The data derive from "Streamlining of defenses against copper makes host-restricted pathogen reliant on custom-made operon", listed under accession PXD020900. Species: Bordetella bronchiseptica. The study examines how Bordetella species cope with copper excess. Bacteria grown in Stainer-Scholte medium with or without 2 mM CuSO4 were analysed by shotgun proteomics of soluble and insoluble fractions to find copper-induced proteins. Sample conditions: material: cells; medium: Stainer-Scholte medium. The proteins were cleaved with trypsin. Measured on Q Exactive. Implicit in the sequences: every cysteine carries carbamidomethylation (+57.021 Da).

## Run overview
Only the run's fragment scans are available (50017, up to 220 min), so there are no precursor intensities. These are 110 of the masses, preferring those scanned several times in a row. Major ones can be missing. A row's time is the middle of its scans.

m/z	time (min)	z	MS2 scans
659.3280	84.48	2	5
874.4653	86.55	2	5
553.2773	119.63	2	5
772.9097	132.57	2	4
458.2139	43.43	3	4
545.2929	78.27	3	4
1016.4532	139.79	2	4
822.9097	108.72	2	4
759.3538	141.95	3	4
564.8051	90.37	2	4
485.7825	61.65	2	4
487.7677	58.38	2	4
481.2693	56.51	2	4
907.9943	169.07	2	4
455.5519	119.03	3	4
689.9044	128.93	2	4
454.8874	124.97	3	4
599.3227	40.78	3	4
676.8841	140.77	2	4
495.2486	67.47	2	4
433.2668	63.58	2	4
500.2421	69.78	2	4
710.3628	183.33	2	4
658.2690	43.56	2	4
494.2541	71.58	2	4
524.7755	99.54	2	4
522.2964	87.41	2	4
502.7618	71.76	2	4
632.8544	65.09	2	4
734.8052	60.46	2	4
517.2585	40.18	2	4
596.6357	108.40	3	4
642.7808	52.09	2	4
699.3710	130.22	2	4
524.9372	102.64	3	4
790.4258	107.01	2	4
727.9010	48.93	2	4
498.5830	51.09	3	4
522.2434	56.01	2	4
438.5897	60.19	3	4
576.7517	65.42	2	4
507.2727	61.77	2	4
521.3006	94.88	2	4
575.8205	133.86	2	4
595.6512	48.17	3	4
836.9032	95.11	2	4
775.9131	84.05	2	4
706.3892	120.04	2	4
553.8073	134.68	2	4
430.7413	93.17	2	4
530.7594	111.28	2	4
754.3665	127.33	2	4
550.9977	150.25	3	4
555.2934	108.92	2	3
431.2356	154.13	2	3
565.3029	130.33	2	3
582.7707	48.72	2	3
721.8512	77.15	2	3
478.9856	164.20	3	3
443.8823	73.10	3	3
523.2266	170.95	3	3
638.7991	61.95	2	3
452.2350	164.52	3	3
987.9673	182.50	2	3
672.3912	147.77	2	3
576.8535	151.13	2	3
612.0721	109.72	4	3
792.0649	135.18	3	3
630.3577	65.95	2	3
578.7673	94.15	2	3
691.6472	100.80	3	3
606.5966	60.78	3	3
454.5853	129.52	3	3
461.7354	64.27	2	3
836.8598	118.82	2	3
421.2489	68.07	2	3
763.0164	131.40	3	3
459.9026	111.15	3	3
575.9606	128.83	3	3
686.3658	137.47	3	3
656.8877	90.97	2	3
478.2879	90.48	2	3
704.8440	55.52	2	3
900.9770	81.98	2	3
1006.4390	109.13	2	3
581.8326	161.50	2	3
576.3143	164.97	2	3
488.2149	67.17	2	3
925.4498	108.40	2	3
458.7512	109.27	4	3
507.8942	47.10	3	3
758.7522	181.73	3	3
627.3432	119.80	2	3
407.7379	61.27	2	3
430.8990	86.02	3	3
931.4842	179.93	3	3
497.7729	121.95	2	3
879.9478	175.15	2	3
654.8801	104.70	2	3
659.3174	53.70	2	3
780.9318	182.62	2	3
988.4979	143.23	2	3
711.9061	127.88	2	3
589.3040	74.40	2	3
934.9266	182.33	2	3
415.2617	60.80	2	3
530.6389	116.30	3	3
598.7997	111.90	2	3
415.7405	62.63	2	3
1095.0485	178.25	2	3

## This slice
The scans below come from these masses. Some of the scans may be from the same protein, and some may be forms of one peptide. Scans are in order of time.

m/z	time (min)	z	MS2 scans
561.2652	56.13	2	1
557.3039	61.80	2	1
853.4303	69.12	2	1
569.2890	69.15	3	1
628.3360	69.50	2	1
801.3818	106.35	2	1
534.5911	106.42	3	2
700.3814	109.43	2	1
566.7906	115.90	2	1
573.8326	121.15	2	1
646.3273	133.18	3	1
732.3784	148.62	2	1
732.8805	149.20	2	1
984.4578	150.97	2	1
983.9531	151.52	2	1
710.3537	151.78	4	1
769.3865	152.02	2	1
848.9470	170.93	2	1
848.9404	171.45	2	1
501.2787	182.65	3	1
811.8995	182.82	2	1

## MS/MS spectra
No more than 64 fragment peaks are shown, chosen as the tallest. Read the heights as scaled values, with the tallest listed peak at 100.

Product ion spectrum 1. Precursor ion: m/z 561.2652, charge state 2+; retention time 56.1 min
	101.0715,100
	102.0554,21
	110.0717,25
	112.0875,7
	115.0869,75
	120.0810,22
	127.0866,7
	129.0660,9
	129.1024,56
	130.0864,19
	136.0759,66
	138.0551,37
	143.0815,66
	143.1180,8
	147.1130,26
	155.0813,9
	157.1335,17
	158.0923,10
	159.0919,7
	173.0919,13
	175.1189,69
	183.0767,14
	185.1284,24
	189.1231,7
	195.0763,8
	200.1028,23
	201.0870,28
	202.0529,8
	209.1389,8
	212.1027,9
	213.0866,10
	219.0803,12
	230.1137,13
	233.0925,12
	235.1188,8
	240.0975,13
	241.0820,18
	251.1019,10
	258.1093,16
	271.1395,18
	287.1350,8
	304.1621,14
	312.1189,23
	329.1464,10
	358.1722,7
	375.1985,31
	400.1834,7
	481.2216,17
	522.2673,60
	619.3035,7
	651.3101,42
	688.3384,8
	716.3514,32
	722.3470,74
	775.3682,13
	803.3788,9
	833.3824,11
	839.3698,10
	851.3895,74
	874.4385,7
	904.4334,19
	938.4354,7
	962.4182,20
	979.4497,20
Matched peaks:
  175.1189 y1
  304.1621 y2
  375.1985 y3
  522.2673 y4
  651.3101 y5
  722.3470 y6
  851.3895 y7
  979.4497 y8
  143.0815 b2
  271.1395 b3
  400.1834 b4
  158.0923 y1-NH3
  287.1350 y2-NH3
  358.1722 y3-NH3
  833.3824 y7-H2O
  962.4182 y8-NH3
  481.2216 y8-H2O^2
  115.0869 a2
  173.0919 internal-EA-CO
  183.0767 internal-EA-H2O
  200.1028 internal-AQ
  201.0870 internal-EA
  230.1137 internal-QE-CO
  240.0975 internal-QE-H2O
  258.1093 internal-QE
  329.1464 internal-AQE
  101.0715 immonium Q
  102.0554 immonium E
  112.0875 immonium R-NH3
  120.0810 immonium F
First choice: AAQEAEFAER
Match confidence: almost certain, 99%
Other possibilities: none found
From: Chromosome partition protein Smc (smc, A0ABR4RM07)

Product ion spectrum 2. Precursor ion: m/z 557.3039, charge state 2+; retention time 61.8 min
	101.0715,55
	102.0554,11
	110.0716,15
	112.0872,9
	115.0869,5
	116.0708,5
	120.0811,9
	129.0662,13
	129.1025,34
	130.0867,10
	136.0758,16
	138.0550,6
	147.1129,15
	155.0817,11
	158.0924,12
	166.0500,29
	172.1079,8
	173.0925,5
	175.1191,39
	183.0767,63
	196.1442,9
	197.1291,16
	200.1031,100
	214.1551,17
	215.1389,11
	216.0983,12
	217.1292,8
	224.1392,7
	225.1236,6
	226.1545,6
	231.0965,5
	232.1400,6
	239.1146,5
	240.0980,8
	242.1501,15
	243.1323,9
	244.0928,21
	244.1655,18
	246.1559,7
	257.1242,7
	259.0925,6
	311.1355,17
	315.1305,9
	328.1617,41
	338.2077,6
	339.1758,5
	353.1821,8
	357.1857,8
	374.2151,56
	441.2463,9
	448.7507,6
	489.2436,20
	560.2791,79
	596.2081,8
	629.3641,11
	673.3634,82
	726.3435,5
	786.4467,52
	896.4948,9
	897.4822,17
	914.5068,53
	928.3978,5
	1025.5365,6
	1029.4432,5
Matched peaks:
  175.1191 y1
  246.1559 y2
  374.2151 y3
  489.2436 y4
  560.2791 y5
  673.3634 y6
  786.4467 y7
  914.5068 y8
  200.1031 b2
  328.1617 b3
  441.2463 b4
  158.0924 y1-NH3
  357.1857 y3-NH3
  896.4948 y8-H2O
  897.4822 y8-NH3
  448.7507 y8-H2O^2
  1025.5365 y9-NH3
  183.0767 b2-NH3
  311.1355 b3-NH3
  172.1079 a2
  214.1551 internal-QL-CO
  216.0983 internal-DQ-CO
  242.1501 internal-QL
  244.0928 internal-DQ
  257.1242 internal-QQ
  315.1305 internal-ADQ
  101.0715 immonium Q
  112.0872 immonium R-NH3
First choice: AQQLIADQAR
Match confidence: almost certain, 99%
Other possibilities: none found
From: Chromosome partition protein Smc (smc, A0ABR4RM07)

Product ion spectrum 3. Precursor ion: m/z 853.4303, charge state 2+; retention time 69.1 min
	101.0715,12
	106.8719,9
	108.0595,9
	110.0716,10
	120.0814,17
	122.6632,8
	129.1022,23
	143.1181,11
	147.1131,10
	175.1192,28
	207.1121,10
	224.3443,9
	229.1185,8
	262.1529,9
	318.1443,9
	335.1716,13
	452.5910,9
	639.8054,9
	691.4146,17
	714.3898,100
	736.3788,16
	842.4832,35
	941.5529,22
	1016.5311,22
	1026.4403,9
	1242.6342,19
Matched peaks:
  175.1192 y1
  262.1529 y2
  714.3898 y6
  842.4832 y7
  941.5529 y8
  1242.6342 y11
  736.3788 y13^2
  318.1443 b3-H2O
  207.1121 a2
  229.1185 internal-EV
  101.0715 immonium Q
  120.0814 immonium F
First choice: FSTQDGEVKPQQVSR
Match confidence: almost certain, 99%
Other possibilities: none found
From: Cell division protein ZapD (zapD, P67691)

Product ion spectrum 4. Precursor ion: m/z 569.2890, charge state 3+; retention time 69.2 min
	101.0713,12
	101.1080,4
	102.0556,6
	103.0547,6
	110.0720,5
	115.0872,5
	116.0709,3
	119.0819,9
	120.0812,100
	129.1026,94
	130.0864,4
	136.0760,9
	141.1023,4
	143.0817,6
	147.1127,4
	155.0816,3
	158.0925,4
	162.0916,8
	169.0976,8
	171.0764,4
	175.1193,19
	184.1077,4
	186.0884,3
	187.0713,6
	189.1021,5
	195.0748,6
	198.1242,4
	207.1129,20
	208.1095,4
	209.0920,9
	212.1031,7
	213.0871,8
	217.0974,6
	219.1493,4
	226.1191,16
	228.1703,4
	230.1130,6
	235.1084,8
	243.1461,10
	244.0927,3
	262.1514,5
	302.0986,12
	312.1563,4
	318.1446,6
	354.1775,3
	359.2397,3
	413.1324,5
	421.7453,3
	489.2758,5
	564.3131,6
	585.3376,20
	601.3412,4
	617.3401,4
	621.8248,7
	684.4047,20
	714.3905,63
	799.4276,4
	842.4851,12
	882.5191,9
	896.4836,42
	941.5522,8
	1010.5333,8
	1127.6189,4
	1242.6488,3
Same neutral mass as scan 3, at another charge and at about the same time. Recurring here: that scan's y1, y2, y6, y7, y8 and y11.
Matched peaks:
  175.1193 y1
  262.1514 y2
  489.2758 y4
  617.3401 y5
  714.3905 y6
  842.4851 y7
  421.7453 y7^2
  941.5522 y8
  1127.6189 y10
  564.3131 y10^2
  1242.6488 y11
  621.8248 y11^2
  235.1084 b2
  158.0925 y1-NH3
  217.0974 b2-H2O
  318.1446 b3-H2O
  207.1129 a2
  302.0986 internal-DGE
  354.1775 internal-PQQ
  101.0713 immonium Q
  101.1080 immonium K
  102.0556 immonium E
  120.0812 immonium F
First choice: FSTQDGEVKPQQVSR
Match confidence: almost certain, 99%
Other possibilities: none found
From: Cell division protein ZapD (zapD, P67691)
Another precursor seems to contribute: KNPDVPELAR (2+), giving b2 243.1461, y3 359.2397, y5 585.3376, y6 684.4047, y7 799.4276, y8 896.4836, y9 1010.5333

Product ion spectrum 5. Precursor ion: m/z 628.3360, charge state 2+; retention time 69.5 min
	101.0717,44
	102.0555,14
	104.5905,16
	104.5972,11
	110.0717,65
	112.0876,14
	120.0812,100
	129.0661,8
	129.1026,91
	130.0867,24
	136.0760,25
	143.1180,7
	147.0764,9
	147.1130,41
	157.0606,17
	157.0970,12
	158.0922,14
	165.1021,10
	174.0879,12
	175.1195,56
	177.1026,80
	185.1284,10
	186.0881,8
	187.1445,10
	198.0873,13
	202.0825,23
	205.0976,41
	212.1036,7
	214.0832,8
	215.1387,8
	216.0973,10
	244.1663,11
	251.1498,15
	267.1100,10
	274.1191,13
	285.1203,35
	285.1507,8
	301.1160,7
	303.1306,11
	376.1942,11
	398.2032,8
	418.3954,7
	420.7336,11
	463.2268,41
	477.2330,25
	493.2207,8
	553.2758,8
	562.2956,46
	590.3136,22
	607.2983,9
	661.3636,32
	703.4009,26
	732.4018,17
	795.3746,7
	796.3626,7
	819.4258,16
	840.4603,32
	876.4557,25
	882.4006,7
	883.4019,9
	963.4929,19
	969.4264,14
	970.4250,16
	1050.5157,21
Matched peaks:
  147.1130 y1
  477.2330 y5
  590.3136 y6
  703.4009 y7
  840.4603 y8
  420.7336 y8^2
  202.0825 b2
  303.1306 b3
  553.2758 b5
  129.1026 y1-H2O
  130.0867 y1-NH3
  285.1203 b3-H2O
  398.2032 b4-H2O
  963.4929 b10-NH3
  174.0879 a2
  102.0555 immonium E
  110.0717 immonium H
First choice: NSTIHLLSGGEK
Match confidence: almost certain, 99%
Other possibilities: none found
From: Chromosome partition protein Smc (smc, A0ABR4RM07)

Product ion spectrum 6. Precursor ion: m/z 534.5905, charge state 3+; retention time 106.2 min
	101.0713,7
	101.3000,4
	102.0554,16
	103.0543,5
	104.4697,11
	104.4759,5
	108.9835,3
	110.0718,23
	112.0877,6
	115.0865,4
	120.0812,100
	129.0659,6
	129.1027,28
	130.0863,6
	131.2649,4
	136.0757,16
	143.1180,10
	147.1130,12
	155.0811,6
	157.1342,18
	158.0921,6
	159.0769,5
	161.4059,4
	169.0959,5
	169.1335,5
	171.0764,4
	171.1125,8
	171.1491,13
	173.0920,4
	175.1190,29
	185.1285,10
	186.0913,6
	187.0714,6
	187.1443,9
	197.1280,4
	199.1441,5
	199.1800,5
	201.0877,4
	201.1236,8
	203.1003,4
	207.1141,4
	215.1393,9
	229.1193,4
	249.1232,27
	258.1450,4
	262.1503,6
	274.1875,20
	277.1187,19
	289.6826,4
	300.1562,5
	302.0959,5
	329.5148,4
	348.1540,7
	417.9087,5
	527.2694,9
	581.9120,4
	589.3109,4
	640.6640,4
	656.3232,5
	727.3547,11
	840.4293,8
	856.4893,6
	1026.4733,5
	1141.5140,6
Matched peaks:
  175.1190 y1
  262.1503 y2
  527.2694 y4
  656.3232 y5
  727.3547 y6
  840.4293 y7
  1141.5140 y10
  277.1187 b2
  348.1540 b3
  158.0921 y1-NH3
  249.1232 a2
  157.1342 internal-AL-CO
  159.0769 internal-GE-CO
  173.0920 internal-EA-CO
  185.1285 internal-AL
  187.0714 internal-GE
  201.0877 internal-EA
  201.1236 internal-LD-CO
  229.1193 internal-LD
  300.1562 internal-ALD
  302.0959 internal-DGE
  101.0713 immonium Q
  102.0554 immonium E
  110.0718 immonium H
  112.0877 immonium R-NH3
  120.0812 immonium F
First choice: FEALDGELAEHQSR
Match confidence: almost certain, 99%
Other possibilities: none found
From: Chromosome partition protein Smc (smc, A0ABR4RM07)

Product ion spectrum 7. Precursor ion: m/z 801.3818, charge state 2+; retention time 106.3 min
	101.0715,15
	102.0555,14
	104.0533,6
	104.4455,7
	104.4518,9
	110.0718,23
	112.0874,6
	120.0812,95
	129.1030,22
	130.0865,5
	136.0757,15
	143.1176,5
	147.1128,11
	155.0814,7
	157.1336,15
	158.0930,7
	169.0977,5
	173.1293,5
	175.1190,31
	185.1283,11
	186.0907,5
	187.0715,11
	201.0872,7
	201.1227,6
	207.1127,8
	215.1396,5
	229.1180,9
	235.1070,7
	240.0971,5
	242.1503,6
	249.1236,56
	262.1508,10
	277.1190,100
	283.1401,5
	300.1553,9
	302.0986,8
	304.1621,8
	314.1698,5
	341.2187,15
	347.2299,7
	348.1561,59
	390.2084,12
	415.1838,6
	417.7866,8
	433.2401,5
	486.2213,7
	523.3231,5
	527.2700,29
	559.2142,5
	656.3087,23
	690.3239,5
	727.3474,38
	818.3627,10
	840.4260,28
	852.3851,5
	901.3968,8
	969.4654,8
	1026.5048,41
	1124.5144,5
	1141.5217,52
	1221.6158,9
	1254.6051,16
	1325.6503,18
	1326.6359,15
Same neutral mass as scan 6, at another charge and at about the same time. The peaks in common include that scan's b3, y1, y2, y4, y5, y6, y7 and y10.
Matched peaks:
  175.1190 y1
  262.1508 y2
  390.2084 y3
  527.2700 y4
  656.3087 y5
  727.3474 y6
  840.4260 y7
  969.4654 y8
  1026.5048 y9
  1141.5217 y10
  1254.6051 y11
  1325.6503 y12
  277.1190 b2
  348.1561 b3
  158.0930 y1-NH3
  1124.5144 y10-NH3
  249.1236 a2
  157.1336 internal-AL-CO
  185.1283 internal-AL
  187.0715 internal-GE
  201.0872 internal-EA
  201.1227 internal-LD-CO
  229.1180 internal-LD
  300.1553 internal-ALD
  302.0986 internal-DGE
  314.1698 internal-EAL
  415.1838 internal-LDGE
  101.0715 immonium Q
  102.0555 immonium E
  110.0718 immonium H
  112.0874 immonium R-NH3
  120.0812 immonium F
First choice: FEALDGELAEHQSR
Match confidence: almost certain, 99%
Other possibilities: none found
From: Chromosome partition protein Smc (smc, A0ABR4RM07)

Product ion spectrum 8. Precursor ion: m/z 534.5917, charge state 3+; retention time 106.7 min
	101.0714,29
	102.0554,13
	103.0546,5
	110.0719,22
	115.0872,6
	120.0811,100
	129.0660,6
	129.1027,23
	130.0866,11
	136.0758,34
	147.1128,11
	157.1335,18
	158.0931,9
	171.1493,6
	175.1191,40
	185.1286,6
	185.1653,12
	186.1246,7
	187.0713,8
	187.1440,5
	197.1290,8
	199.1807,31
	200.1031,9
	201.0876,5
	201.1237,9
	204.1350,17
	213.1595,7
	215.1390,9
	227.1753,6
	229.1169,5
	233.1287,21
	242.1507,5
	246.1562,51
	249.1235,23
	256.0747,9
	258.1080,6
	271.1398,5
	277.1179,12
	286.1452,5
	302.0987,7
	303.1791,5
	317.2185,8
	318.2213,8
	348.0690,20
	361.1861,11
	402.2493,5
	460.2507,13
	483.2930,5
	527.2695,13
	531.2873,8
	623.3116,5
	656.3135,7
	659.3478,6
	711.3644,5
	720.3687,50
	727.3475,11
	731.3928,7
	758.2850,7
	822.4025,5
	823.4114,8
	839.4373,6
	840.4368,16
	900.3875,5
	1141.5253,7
Same precursor as scan 6. Recurring here: that scan's b2, y1, y4, y5, y6, y7 and y10.
Matched peaks:
  175.1191 y1
  527.2695 y4
  656.3135 y5
  727.3475 y6
  840.4368 y7
  1141.5253 y10
  277.1179 b2
  158.0931 y1-NH3
  823.4114 y7-NH3
  249.1235 a2
  302.0987 internal-DGE
  101.0714 immonium Q
  102.0554 immonium E
  110.0719 immonium H
  120.0811 immonium F
First choice: FEALDGELAEHQSR
Match confidence: almost certain, 98%
Other possibilities: none found
From: Chromosome partition protein Smc (smc, A0ABR4RM07)

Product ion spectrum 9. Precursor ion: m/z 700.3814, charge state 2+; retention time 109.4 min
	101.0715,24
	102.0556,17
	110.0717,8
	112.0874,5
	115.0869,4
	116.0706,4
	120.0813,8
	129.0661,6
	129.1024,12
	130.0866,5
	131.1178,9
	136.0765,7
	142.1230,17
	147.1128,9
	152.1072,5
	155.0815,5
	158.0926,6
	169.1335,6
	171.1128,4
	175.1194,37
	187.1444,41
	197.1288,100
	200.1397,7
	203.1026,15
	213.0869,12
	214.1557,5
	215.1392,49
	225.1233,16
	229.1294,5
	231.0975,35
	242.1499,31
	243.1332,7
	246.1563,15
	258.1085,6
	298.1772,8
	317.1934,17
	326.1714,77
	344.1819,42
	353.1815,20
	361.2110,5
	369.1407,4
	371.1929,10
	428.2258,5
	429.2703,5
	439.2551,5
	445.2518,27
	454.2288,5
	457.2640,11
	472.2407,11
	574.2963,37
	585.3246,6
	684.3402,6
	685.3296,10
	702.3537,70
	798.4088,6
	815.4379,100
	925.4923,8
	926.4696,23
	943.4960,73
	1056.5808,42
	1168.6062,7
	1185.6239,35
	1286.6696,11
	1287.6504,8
Matched peaks:
  175.1194 y1
  246.1563 y2
  317.1934 y3
  445.2518 y4
  574.2963 y5
  702.3537 y6
  815.4379 y7
  943.4960 y8
  1056.5808 y9
  1185.6239 y10
  1286.6696 y11
  215.1392 b2
  344.1819 b3
  457.2640 b4
  585.3246 b5
  158.0926 y1-NH3
  229.1294 y2-NH3
  428.2258 y4-NH3
  684.3402 y6-H2O
  685.3296 y6-NH3
  798.4088 y7-NH3
  925.4923 y8-H2O
  926.4696 y8-NH3
  1168.6062 y10-NH3
  197.1288 b2-H2O
  326.1714 b3-H2O
  439.2551 b4-H2O
  187.1444 a2
  429.2703 a4
  203.1026 internal-TE-CO
  213.0869 internal-TE-H2O
  214.1557 internal-LQ-CO
  225.1233 internal-EL-H2O
  231.0975 internal-TE
  242.1499 internal-LQ
  243.1332 internal-EL
  258.1085 internal-QE
  353.1815 internal-ELQ-H2O
  371.1929 internal-ELQ
  472.2407 internal-TELQ
  101.0715 immonium Q
  102.0556 immonium E
  112.0874 immonium R-NH3
First choice: ITELQLQEQAAR
Match confidence: almost certain, 99%
Other possibilities: none found
From: Chromosome partition protein Smc (smc, A0ABR4RM07)

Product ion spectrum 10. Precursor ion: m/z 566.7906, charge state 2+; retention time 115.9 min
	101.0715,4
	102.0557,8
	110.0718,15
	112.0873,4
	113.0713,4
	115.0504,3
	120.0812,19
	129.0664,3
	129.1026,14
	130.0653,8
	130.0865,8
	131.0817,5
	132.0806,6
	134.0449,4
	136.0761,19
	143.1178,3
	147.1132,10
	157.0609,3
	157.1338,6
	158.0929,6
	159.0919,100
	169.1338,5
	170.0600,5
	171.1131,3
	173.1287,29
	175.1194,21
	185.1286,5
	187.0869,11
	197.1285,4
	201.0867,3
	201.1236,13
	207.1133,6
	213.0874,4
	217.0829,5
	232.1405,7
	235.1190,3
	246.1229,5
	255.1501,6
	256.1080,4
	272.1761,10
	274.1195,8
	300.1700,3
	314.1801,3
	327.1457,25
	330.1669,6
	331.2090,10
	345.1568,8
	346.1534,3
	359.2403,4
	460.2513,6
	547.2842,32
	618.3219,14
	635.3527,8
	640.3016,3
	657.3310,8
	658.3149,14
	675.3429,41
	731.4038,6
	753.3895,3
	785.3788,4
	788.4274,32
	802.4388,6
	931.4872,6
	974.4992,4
Matched peaks:
  175.1194 y1
  232.1405 y2
  331.2090 y3
  460.2513 y4
  547.2842 y5
  675.3429 y6
  788.4274 y7
  974.4992 y8
  345.1568 b3
  158.0929 y1-NH3
  314.1801 y3-NH3
  657.3310 y6-H2O
  658.3149 y6-NH3
  327.1457 b3-H2O
  131.0817 a2
  217.0829 internal-SE
  246.1229 internal-SW-CO
  256.1080 internal-SW-H2O
  272.1761 internal-WL-CO
  274.1195 internal-SW
  300.1700 internal-WL
  101.0715 immonium Q
  102.0557 immonium E
  112.0873 immonium R-NH3
  159.0919 immonium W
First choice: ASWLQSEVGR
Match confidence: almost certain, 99%
Other possibilities: none found
From: Chromosome partition protein Smc (smc, A0ABR4RM07)

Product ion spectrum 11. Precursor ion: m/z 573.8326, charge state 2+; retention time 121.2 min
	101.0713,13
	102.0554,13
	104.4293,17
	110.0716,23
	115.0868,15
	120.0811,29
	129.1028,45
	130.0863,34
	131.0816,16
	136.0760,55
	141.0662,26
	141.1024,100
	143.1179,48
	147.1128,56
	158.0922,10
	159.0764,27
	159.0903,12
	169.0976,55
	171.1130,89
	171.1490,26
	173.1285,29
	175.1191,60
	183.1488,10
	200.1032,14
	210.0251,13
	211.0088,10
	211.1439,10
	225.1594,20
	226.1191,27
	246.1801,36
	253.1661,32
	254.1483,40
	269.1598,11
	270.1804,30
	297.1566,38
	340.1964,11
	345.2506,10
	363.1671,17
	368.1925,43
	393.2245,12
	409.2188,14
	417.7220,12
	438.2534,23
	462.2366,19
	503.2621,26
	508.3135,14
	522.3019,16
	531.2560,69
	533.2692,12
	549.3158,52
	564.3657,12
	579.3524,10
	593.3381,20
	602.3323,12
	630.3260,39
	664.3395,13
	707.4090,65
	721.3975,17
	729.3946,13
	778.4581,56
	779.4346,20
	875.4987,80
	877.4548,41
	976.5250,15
Matched peaks:
  147.1128 y1
  246.1801 y2
  345.2506 y3
  508.3135 y4
  579.3524 y5
  707.4090 y7
  875.4987 y9
  438.2534 y9^2
  159.0764 b2
  129.1028 y1-H2O
  130.0863 y1-NH3
  141.0662 b2-H2O
  254.1483 b3-H2O
  131.0816 a2
  200.1032 internal-AGA
  226.1191 internal-PAG
  297.1566 internal-PAGA
  363.1671 internal-GAAY
  368.1925 internal-PAGAA
  531.2560 internal-PAGAAY
  136.0760 immonium Y
First choice: ASLPAGAAYVVK
Match confidence: almost certain, 99%
Other possibilities: none found
From: Chromosome partition protein Smc (smc, A0ABR4RM07)

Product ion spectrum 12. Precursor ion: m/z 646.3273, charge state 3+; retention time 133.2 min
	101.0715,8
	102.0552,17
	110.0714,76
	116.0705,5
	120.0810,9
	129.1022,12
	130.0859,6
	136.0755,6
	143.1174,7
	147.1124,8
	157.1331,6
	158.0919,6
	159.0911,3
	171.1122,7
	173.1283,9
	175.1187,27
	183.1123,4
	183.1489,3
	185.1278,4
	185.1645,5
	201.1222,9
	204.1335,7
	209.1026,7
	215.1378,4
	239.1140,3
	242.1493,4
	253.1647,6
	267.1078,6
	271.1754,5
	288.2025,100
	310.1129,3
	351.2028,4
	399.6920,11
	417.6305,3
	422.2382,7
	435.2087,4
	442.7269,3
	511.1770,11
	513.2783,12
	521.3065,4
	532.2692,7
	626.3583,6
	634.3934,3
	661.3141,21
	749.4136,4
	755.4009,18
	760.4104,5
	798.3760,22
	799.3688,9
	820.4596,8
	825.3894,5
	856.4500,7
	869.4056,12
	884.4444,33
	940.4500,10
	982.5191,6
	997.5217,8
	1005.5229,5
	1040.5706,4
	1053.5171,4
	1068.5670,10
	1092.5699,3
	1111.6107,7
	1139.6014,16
Matched peaks:
  175.1187 y1
  288.2025 y2
  532.2692 y4
  661.3141 y5
  798.3760 y6
  399.6920 y6^2
  869.4056 y7
  435.2087 y7^2
  940.4500 y8
  1053.5171 y9
  513.2783 b4
  626.3583 b5
  755.4009 b6
  884.4444 b7
  442.7269 b7^2
  997.5217 b8
  1068.5670 b9
  1139.6014 b10
  825.3894 b14^2
  158.0919 y1-NH3
  271.1754 y2-NH3
  253.1647 b2-NH3
  856.4500 a7
  1040.5706 a9
  1111.6107 a10
  157.1331 internal-LA-CO
  185.1278 internal-LA
  209.1026 internal-AH
  239.1140 internal-HE-CO
  267.1078 internal-HE
  511.1770 internal-HEED
  101.0715 immonium Q
  102.0552 immonium E
  110.0714 immonium H
First choice: LRQDLEELAAHEEDLR
Match confidence: almost certain, 99%
Other possibilities: none found
From: Chromosome partition protein Smc (smc, A0ABR4RM07)

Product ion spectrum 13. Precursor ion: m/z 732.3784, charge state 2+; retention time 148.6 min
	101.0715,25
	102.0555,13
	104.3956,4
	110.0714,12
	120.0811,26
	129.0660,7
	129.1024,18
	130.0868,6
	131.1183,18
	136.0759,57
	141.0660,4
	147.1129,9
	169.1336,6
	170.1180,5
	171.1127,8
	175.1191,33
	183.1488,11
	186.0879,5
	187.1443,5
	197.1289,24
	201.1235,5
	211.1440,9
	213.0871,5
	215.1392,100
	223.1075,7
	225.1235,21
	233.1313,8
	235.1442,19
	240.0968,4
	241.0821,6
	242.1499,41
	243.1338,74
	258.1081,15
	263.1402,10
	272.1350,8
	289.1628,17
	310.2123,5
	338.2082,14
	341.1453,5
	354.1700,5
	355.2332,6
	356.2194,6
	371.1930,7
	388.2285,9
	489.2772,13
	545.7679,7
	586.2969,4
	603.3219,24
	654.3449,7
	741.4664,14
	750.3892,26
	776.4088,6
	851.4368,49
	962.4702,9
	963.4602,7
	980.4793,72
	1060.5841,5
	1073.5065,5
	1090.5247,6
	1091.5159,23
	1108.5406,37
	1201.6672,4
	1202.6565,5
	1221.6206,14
Matched peaks:
  175.1191 y1
  289.1628 y2
  388.2285 y3
  489.2772 y4
  603.3219 y5
  750.3892 y6
  851.4368 y7
  980.4793 y8
  1108.5406 y9
  1221.6206 y10
  243.1338 b2
  356.2194 b3
  272.1350 y2-NH3
  586.2969 y5-NH3
  962.4702 y8-H2O
  963.4602 y8-NH3
  1090.5247 y9-H2O
  1091.5159 y9-NH3
  545.7679 y9-H2O^2
  225.1235 b2-H2O
  338.2082 b3-H2O
  102.0555 a1
  215.1392 a2
  201.1235 internal-TV
  240.0968 internal-QE-H2O
  242.1499 internal-LQ
  258.1081 internal-QE
  355.2332 internal-LLQ
  371.1930 internal-LQE
  101.0715 immonium Q
  120.0811 immonium F
First choice: ELLQETFNTVNR
Match confidence: almost certain, 99%
Other possibilities: none found
From: Chromosome partition protein Smc (smc, A0ABR4RM07)

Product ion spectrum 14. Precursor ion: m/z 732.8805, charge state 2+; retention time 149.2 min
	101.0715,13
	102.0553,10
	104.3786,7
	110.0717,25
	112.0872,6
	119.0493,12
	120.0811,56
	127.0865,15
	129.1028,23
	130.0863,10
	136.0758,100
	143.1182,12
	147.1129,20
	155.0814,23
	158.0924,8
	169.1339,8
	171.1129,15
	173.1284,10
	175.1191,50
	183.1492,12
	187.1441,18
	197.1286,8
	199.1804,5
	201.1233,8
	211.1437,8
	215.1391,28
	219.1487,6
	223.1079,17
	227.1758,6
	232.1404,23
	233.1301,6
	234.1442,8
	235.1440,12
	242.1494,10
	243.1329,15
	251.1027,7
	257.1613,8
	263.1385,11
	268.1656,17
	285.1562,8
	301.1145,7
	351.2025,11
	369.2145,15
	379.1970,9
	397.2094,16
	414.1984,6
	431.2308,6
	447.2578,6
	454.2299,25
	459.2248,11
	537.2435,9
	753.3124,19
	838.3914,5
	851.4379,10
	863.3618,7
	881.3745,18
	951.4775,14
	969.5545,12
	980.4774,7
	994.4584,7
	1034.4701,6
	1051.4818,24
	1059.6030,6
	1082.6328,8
Matched peaks:
  175.1191 y1
  851.4379 y7
  980.4774 y8
  243.1329 b2
  158.0924 y1-NH3
  102.0553 a1
  215.1391 a2
  101.0715 immonium Q
  112.0872 immonium R-NH3
  120.0811 immonium F
First choice: ELLQETFNTVNR picked at isotope +1
Match confidence: about even, 55%
Other possibilities: none found
From: Chromosome partition protein Smc (smc, A0ABR4RM07), if the peptide is right

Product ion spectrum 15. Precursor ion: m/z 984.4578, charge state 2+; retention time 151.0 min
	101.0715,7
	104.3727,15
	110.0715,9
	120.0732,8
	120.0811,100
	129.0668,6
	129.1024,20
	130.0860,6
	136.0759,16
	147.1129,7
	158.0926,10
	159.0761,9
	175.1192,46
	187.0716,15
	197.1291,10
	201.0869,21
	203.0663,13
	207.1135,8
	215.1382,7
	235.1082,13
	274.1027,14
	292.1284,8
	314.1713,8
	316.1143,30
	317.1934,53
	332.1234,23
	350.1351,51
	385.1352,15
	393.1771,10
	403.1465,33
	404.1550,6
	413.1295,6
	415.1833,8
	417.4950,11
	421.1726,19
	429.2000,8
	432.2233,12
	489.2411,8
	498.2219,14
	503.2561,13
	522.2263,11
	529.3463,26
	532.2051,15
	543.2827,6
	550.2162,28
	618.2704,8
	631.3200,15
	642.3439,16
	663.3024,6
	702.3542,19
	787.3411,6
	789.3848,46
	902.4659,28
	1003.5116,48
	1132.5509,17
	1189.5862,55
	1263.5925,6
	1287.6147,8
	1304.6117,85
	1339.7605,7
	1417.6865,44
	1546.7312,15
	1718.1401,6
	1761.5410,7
Matched peaks:
  175.1192 y1
  317.1934 y3
  432.2233 y4
  503.2561 y5
  631.3200 y6
  702.3542 y7
  789.3848 y8
  902.4659 y9
  1003.5116 y10
  1132.5509 y11
  1189.5862 y12
  1304.6117 y13
  1417.6865 y14
  1546.7312 y15
  235.1082 b2
  350.1351 b3
  421.1726 b4
  550.2162 b5
  663.3024 b6
  158.0926 y1-NH3
  332.1234 b3-H2O
  532.2051 b5-H2O
  207.1135 a2
  393.1771 a4
  159.0761 internal-SA
  187.0716 internal-DA
  197.1291 internal-TL-H2O
  201.0869 internal-AE
  203.0663 internal-SD
  215.1382 internal-TL
  274.1027 internal-SDA
  314.1713 internal-AEI
  316.1143 internal-DAE
  403.1465 internal-SDAE
  415.1833 internal-EIDG
  429.2000 internal-DAEI
  101.0715 immonium Q
  120.0811 immonium F
First choice: FSDAEIDGETLSAQADAAR picked at isotope +1
Match confidence: almost certain, 99%
Other possibilities: none found
From: Chromosome partition protein Smc (smc, A0ABR4RM07)

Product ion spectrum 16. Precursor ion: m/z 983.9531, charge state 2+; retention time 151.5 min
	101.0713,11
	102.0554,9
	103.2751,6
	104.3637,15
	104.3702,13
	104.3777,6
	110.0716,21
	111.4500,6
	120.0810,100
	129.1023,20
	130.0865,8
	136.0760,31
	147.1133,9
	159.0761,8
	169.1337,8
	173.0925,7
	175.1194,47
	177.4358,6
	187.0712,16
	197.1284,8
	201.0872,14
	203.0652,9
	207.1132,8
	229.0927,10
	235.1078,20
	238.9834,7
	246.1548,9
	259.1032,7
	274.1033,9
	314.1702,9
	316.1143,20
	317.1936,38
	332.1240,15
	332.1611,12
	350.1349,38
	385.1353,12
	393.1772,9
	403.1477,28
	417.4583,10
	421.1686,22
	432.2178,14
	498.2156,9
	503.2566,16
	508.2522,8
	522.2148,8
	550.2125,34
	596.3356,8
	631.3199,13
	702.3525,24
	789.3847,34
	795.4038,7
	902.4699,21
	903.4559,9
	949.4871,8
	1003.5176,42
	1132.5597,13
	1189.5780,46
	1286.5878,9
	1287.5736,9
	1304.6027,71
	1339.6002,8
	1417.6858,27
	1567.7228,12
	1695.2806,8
Matched peaks:
  175.1194 y1
  246.1548 y2
  317.1936 y3
  432.2178 y4
  503.2566 y5
  631.3199 y6
  702.3525 y7
  789.3847 y8
  902.4699 y9
  1003.5176 y10
  1132.5597 y11
  1189.5780 y12
  1304.6027 y13
  1417.6858 y14
  235.1078 b2
  350.1349 b3
  421.1686 b4
  550.2125 b5
  1286.5878 y13-H2O
  1287.5736 y13-NH3
  332.1240 b3-H2O
  207.1132 a2
  393.1772 a4
  159.0761 internal-SA
  173.0925 internal-AE-CO
  187.0712 internal-DA
  201.0872 internal-AE
  203.0652 internal-SD
  274.1033 internal-SDA
  314.1702 internal-AEI
  316.1143 internal-DAE
  403.1477 internal-SDAE
  101.0713 immonium Q
  102.0554 immonium E
  120.0810 immonium F
First choice: FSDAEIDGETLSAQADAAR
Match confidence: almost certain, 99%
Other possibilities: none found
From: Chromosome partition protein Smc (smc, A0ABR4RM07)

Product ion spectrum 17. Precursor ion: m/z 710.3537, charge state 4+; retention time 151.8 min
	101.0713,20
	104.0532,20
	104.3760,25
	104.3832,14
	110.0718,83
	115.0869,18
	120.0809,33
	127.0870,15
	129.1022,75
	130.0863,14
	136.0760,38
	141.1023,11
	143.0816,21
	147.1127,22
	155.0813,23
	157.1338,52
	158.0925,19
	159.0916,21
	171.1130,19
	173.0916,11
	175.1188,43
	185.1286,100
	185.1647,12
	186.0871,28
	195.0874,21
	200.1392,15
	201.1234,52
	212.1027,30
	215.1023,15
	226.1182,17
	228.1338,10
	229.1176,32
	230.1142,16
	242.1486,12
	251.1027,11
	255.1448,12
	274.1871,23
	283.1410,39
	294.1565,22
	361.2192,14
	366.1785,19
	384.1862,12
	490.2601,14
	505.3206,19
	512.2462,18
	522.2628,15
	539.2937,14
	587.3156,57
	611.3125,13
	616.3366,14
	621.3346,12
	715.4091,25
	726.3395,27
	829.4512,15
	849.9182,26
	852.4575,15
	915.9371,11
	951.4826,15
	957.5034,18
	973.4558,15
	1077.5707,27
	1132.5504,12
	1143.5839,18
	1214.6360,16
Matched peaks:
  175.1188 y1
  274.1871 y2
  361.2192 y3
  490.2601 y4
  587.3156 y5
  294.1565 y5^2
  715.4091 y6
  829.4512 y7
  957.5034 y8
  1143.5839 y9
  1214.6360 y10
  849.9182 y14^2
  185.1286 b2
  158.0925 y1-NH3
  157.1338 a2
  127.0870 internal-PG-CO
  155.0813 internal-PG
  171.1130 internal-AV
  173.0916 internal-AT
  186.0871 internal-GGA
  200.1392 internal-QV-CO
  212.1027 internal-PGG
  215.1023 internal-VD
  228.1338 internal-QV
  230.1142 internal-TQ
  251.1027 internal-SY
  283.1410 internal-PGGA
  384.1862 internal-PGGAT
  512.2462 internal-PGGATQ
  101.0713 immonium Q
  104.0532 immonium M
  110.0718 immonium H
  136.0760 immonium Y
  159.0916 immonium W
First choice: LAVPGGATQVDMPSYHAWQNKPESVR
Match confidence: highly likely, 90%
Other possibilities: none found
From: Cell division protein ZapD (zapD, P67691)

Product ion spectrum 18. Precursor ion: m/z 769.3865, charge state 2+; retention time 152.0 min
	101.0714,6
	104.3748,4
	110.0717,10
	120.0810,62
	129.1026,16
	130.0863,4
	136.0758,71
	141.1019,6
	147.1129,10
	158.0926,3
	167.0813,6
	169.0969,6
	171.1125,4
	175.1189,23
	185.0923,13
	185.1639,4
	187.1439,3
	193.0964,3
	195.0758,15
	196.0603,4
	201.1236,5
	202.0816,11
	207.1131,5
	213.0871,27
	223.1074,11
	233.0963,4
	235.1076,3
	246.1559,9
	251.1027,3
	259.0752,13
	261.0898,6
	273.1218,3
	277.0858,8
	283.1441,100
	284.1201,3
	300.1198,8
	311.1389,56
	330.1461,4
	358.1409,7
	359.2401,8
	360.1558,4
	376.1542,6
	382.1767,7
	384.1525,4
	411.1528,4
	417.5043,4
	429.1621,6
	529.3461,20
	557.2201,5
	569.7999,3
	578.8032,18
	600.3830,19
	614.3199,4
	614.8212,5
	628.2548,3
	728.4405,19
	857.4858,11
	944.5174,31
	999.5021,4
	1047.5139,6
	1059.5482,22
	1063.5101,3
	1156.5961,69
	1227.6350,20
Matched peaks:
  175.1189 y1
  246.1559 y2
  359.2401 y3
  529.3461 y5
  600.3830 y6
  728.4405 y7
  857.4858 y8
  944.5174 y9
  1059.5482 y10
  1156.5961 y11
  578.8032 y11^2
  1227.6350 y12
  614.3199 y12^2
  311.1389 b2
  382.1767 b3
  158.0926 y1-NH3
  569.7999 y11-H2O^2
  283.1441 a2
  141.1019 internal-AP-CO
  169.0969 internal-AP
  171.1125 internal-GL
  185.0923 internal-PD-CO
  207.1131 internal-YA-CO
  213.0871 internal-PD
  235.1076 internal-YA
  300.1198 internal-PDS
  429.1621 internal-PDSE
  557.2201 internal-PDSEQ
  628.2548 internal-PDSEQA
  101.0714 immonium Q
  120.0810 immonium F
  136.0758 immonium Y
  614.8212 y12^2 M+1
First choice: FYAPDSEQAGLLAR
Match confidence: almost certain, 99%
Other possibilities: none found
From: Chromosome partition protein Smc (smc, A0ABR4RM07)

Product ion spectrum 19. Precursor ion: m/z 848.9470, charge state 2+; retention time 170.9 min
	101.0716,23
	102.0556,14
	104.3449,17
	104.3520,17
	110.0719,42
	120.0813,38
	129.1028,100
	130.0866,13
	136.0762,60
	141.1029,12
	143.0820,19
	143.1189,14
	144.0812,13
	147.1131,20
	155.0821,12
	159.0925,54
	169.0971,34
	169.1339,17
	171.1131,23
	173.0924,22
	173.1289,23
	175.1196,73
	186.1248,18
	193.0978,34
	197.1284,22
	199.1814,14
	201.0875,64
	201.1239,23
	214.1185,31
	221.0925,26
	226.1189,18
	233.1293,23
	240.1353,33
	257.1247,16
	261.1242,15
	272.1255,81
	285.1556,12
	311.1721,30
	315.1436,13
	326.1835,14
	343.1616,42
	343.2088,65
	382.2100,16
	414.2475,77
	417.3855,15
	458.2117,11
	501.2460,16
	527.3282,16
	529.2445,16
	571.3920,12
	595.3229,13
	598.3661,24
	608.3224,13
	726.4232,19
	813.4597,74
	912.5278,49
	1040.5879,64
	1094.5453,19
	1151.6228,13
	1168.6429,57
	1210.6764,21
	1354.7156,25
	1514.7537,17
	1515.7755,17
Matched peaks:
  175.1196 y1
  343.2088 y3
  414.2475 y4
  527.3282 y5
  598.3661 y6
  726.4232 y7
  813.4597 y8
  912.5278 y9
  1040.5879 y10
  1168.6429 y11
  1354.7156 y12
  201.0875 b2
  272.1255 b3
  343.1616 b4
  529.2445 b5
  326.1835 y3-NH3
  1151.6228 y11-NH3
  173.0924 a2
  501.2460 a5
  141.1029 internal-AP-CO
  143.0820 internal-AA
  169.0971 internal-AP
  240.1353 internal-APA
  257.1247 internal-QQ
  315.1436 internal-WQ
  101.0716 immonium Q
  102.0556 immonium E
  159.0925 immonium W
First choice: AEAAWQQVSQAIAPAR
Match confidence: highly likely, 90%
Other possibilities: none found
From: Chromosome partition protein Smc (smc, A0ABR4RM07)

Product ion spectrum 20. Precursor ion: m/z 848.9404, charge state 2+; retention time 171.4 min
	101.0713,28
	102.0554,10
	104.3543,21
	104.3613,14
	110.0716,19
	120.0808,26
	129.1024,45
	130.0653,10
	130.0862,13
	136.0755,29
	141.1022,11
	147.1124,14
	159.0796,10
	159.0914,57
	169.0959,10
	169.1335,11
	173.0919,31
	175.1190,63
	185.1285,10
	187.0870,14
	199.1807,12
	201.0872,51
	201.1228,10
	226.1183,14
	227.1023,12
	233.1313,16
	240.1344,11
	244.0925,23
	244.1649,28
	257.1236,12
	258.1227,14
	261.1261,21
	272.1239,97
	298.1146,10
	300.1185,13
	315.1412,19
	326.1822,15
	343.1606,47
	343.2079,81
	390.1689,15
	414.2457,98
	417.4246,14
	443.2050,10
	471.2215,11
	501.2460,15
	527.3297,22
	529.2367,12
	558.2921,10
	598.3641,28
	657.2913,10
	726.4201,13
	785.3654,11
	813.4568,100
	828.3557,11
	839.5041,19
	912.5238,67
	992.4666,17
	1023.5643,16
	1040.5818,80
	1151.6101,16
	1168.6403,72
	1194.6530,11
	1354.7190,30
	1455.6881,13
The same precursor as scan 19. Shared peaks include scan 19's y5, y6, y7, y8, y9, y10, y11 and y12.
Matched peaks:
  175.1190 y1
  343.2079 y3
  414.2457 y4
  527.3297 y5
  598.3641 y6
  726.4201 y7
  813.4568 y8
  912.5238 y9
  1040.5818 y10
  1168.6403 y11
  1354.7190 y12
  201.0872 b2
  272.1239 b3
  343.1606 b4
  529.2367 b5
  657.2913 b6
  785.3654 b7
  326.1822 y3-NH3
  1023.5643 y10-NH3
  1151.6101 y11-NH3
  173.0919 a2
  501.2460 a5
  141.1022 internal-AP-CO
  169.0959 internal-AP
  185.1285 internal-AI
  240.1344 internal-APA
  257.1236 internal-QQ
  258.1227 internal-AW
  443.2050 internal-WQQ
  101.0713 immonium Q
  102.0554 immonium E
  159.0914 immonium W
First choice: AEAAWQQVSQAIAPAR
Match confidence: almost certain, 99%
Other possibilities: none found
From: Chromosome partition protein Smc (smc, A0ABR4RM07)

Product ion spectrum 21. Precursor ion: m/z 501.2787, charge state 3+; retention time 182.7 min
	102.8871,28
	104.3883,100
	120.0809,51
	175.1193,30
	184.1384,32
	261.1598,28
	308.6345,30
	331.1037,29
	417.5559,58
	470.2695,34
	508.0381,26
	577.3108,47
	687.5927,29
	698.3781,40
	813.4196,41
Matched peaks:
  175.1193 y1
  577.3108 y5
  470.2695 b4
  698.3781 b6
First choice: ARLELDNLSALMR
Match confidence: highly likely, 90%
Other possibilities: none found
From: Chromosome partition protein Smc (smc, A0ABR4RM07)

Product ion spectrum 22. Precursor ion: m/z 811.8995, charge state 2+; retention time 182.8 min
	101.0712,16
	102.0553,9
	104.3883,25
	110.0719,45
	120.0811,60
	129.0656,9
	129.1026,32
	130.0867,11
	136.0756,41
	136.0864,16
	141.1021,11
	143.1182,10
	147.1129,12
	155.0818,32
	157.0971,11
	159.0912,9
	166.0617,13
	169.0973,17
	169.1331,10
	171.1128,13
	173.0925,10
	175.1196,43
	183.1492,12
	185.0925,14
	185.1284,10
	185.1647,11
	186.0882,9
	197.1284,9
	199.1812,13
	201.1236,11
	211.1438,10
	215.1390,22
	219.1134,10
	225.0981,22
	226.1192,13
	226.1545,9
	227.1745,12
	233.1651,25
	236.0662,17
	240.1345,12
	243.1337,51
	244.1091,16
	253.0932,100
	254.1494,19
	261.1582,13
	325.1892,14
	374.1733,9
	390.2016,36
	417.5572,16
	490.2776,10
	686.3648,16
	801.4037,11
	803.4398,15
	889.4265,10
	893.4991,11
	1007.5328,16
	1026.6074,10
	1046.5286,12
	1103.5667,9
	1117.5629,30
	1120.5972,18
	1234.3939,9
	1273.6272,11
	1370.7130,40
Matched peaks:
  175.1196 y1
  490.2776 y4
  803.4398 y7
  1046.5286 y9
  1117.5629 y10
  1370.7130 y13
  253.0932 b2
  225.0981 a2
  254.1494 internal-PGV
  325.1892 internal-PGVA
  101.0712 immonium Q
  102.0553 immonium E
  110.0719 immonium H
First choice: DHPGVAQDALEAMLR
Match confidence: highly likely, 90%
Other possibilities: none found
From: Cell division protein ZapD (zapD, P67691)

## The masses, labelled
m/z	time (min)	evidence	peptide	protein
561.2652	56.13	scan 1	AAQEAEFAER	smc
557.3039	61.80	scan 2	AQQLIADQAR	smc
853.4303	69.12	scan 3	FSTQDGEVKPQQVSR	zapD
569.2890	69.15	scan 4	FSTQDGEVKPQQVSR	zapD
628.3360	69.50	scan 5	NSTIHLLSGGEK	smc
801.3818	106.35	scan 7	FEALDGELAEHQSR	smc
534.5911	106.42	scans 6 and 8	FEALDGELAEHQSR	smc
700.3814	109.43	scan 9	ITELQLQEQAAR	smc
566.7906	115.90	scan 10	ASWLQSEVGR	smc
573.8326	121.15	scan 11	ASLPAGAAYVVK	smc
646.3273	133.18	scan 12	LRQDLEELAAHEEDLR	smc
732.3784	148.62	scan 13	ELLQETFNTVNR	smc
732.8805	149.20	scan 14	ELLQETFNTVNR picked at isotope +1 (uncertain)	smc, if the peptide is right
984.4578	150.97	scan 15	FSDAEIDGETLSAQADAAR picked at isotope +1	smc
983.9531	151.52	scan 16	FSDAEIDGETLSAQADAAR	smc
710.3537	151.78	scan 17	LAVPGGATQVDMPSYHAWQNKPESVR	zapD
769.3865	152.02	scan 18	FYAPDSEQAGLLAR	smc
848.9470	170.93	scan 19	AEAAWQQVSQAIAPAR	smc
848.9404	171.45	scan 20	AEAAWQQVSQAIAPAR	smc
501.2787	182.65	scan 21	ARLELDNLSALMR	smc
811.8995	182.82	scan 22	DHPGVAQDALEAMLR	zapD

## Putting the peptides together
- Scans 1, 2, 5, 6, 7, 8, 9, 10, 11, 12, 13, 15, 16, 18, 19, 20 and 21: 13 peptides of Chromosome partition protein Smc (smc, A0ABR4RM07). These scans cover residues 677-688, 700-713, 726-735, 741-756, 790-805, 815-847, 856-865, 928-940, 960-971, 1005-1014, 1070-1081 and 1121-1132 of its 1226 residues. Scan 14 may belong here too.
- Scans 3, 4, 17 and 22: 3 peptides of Cell division protein ZapD (zapD, P67691). These scans cover residues 79-93, 125-150 and 228-242 of its 253 residues.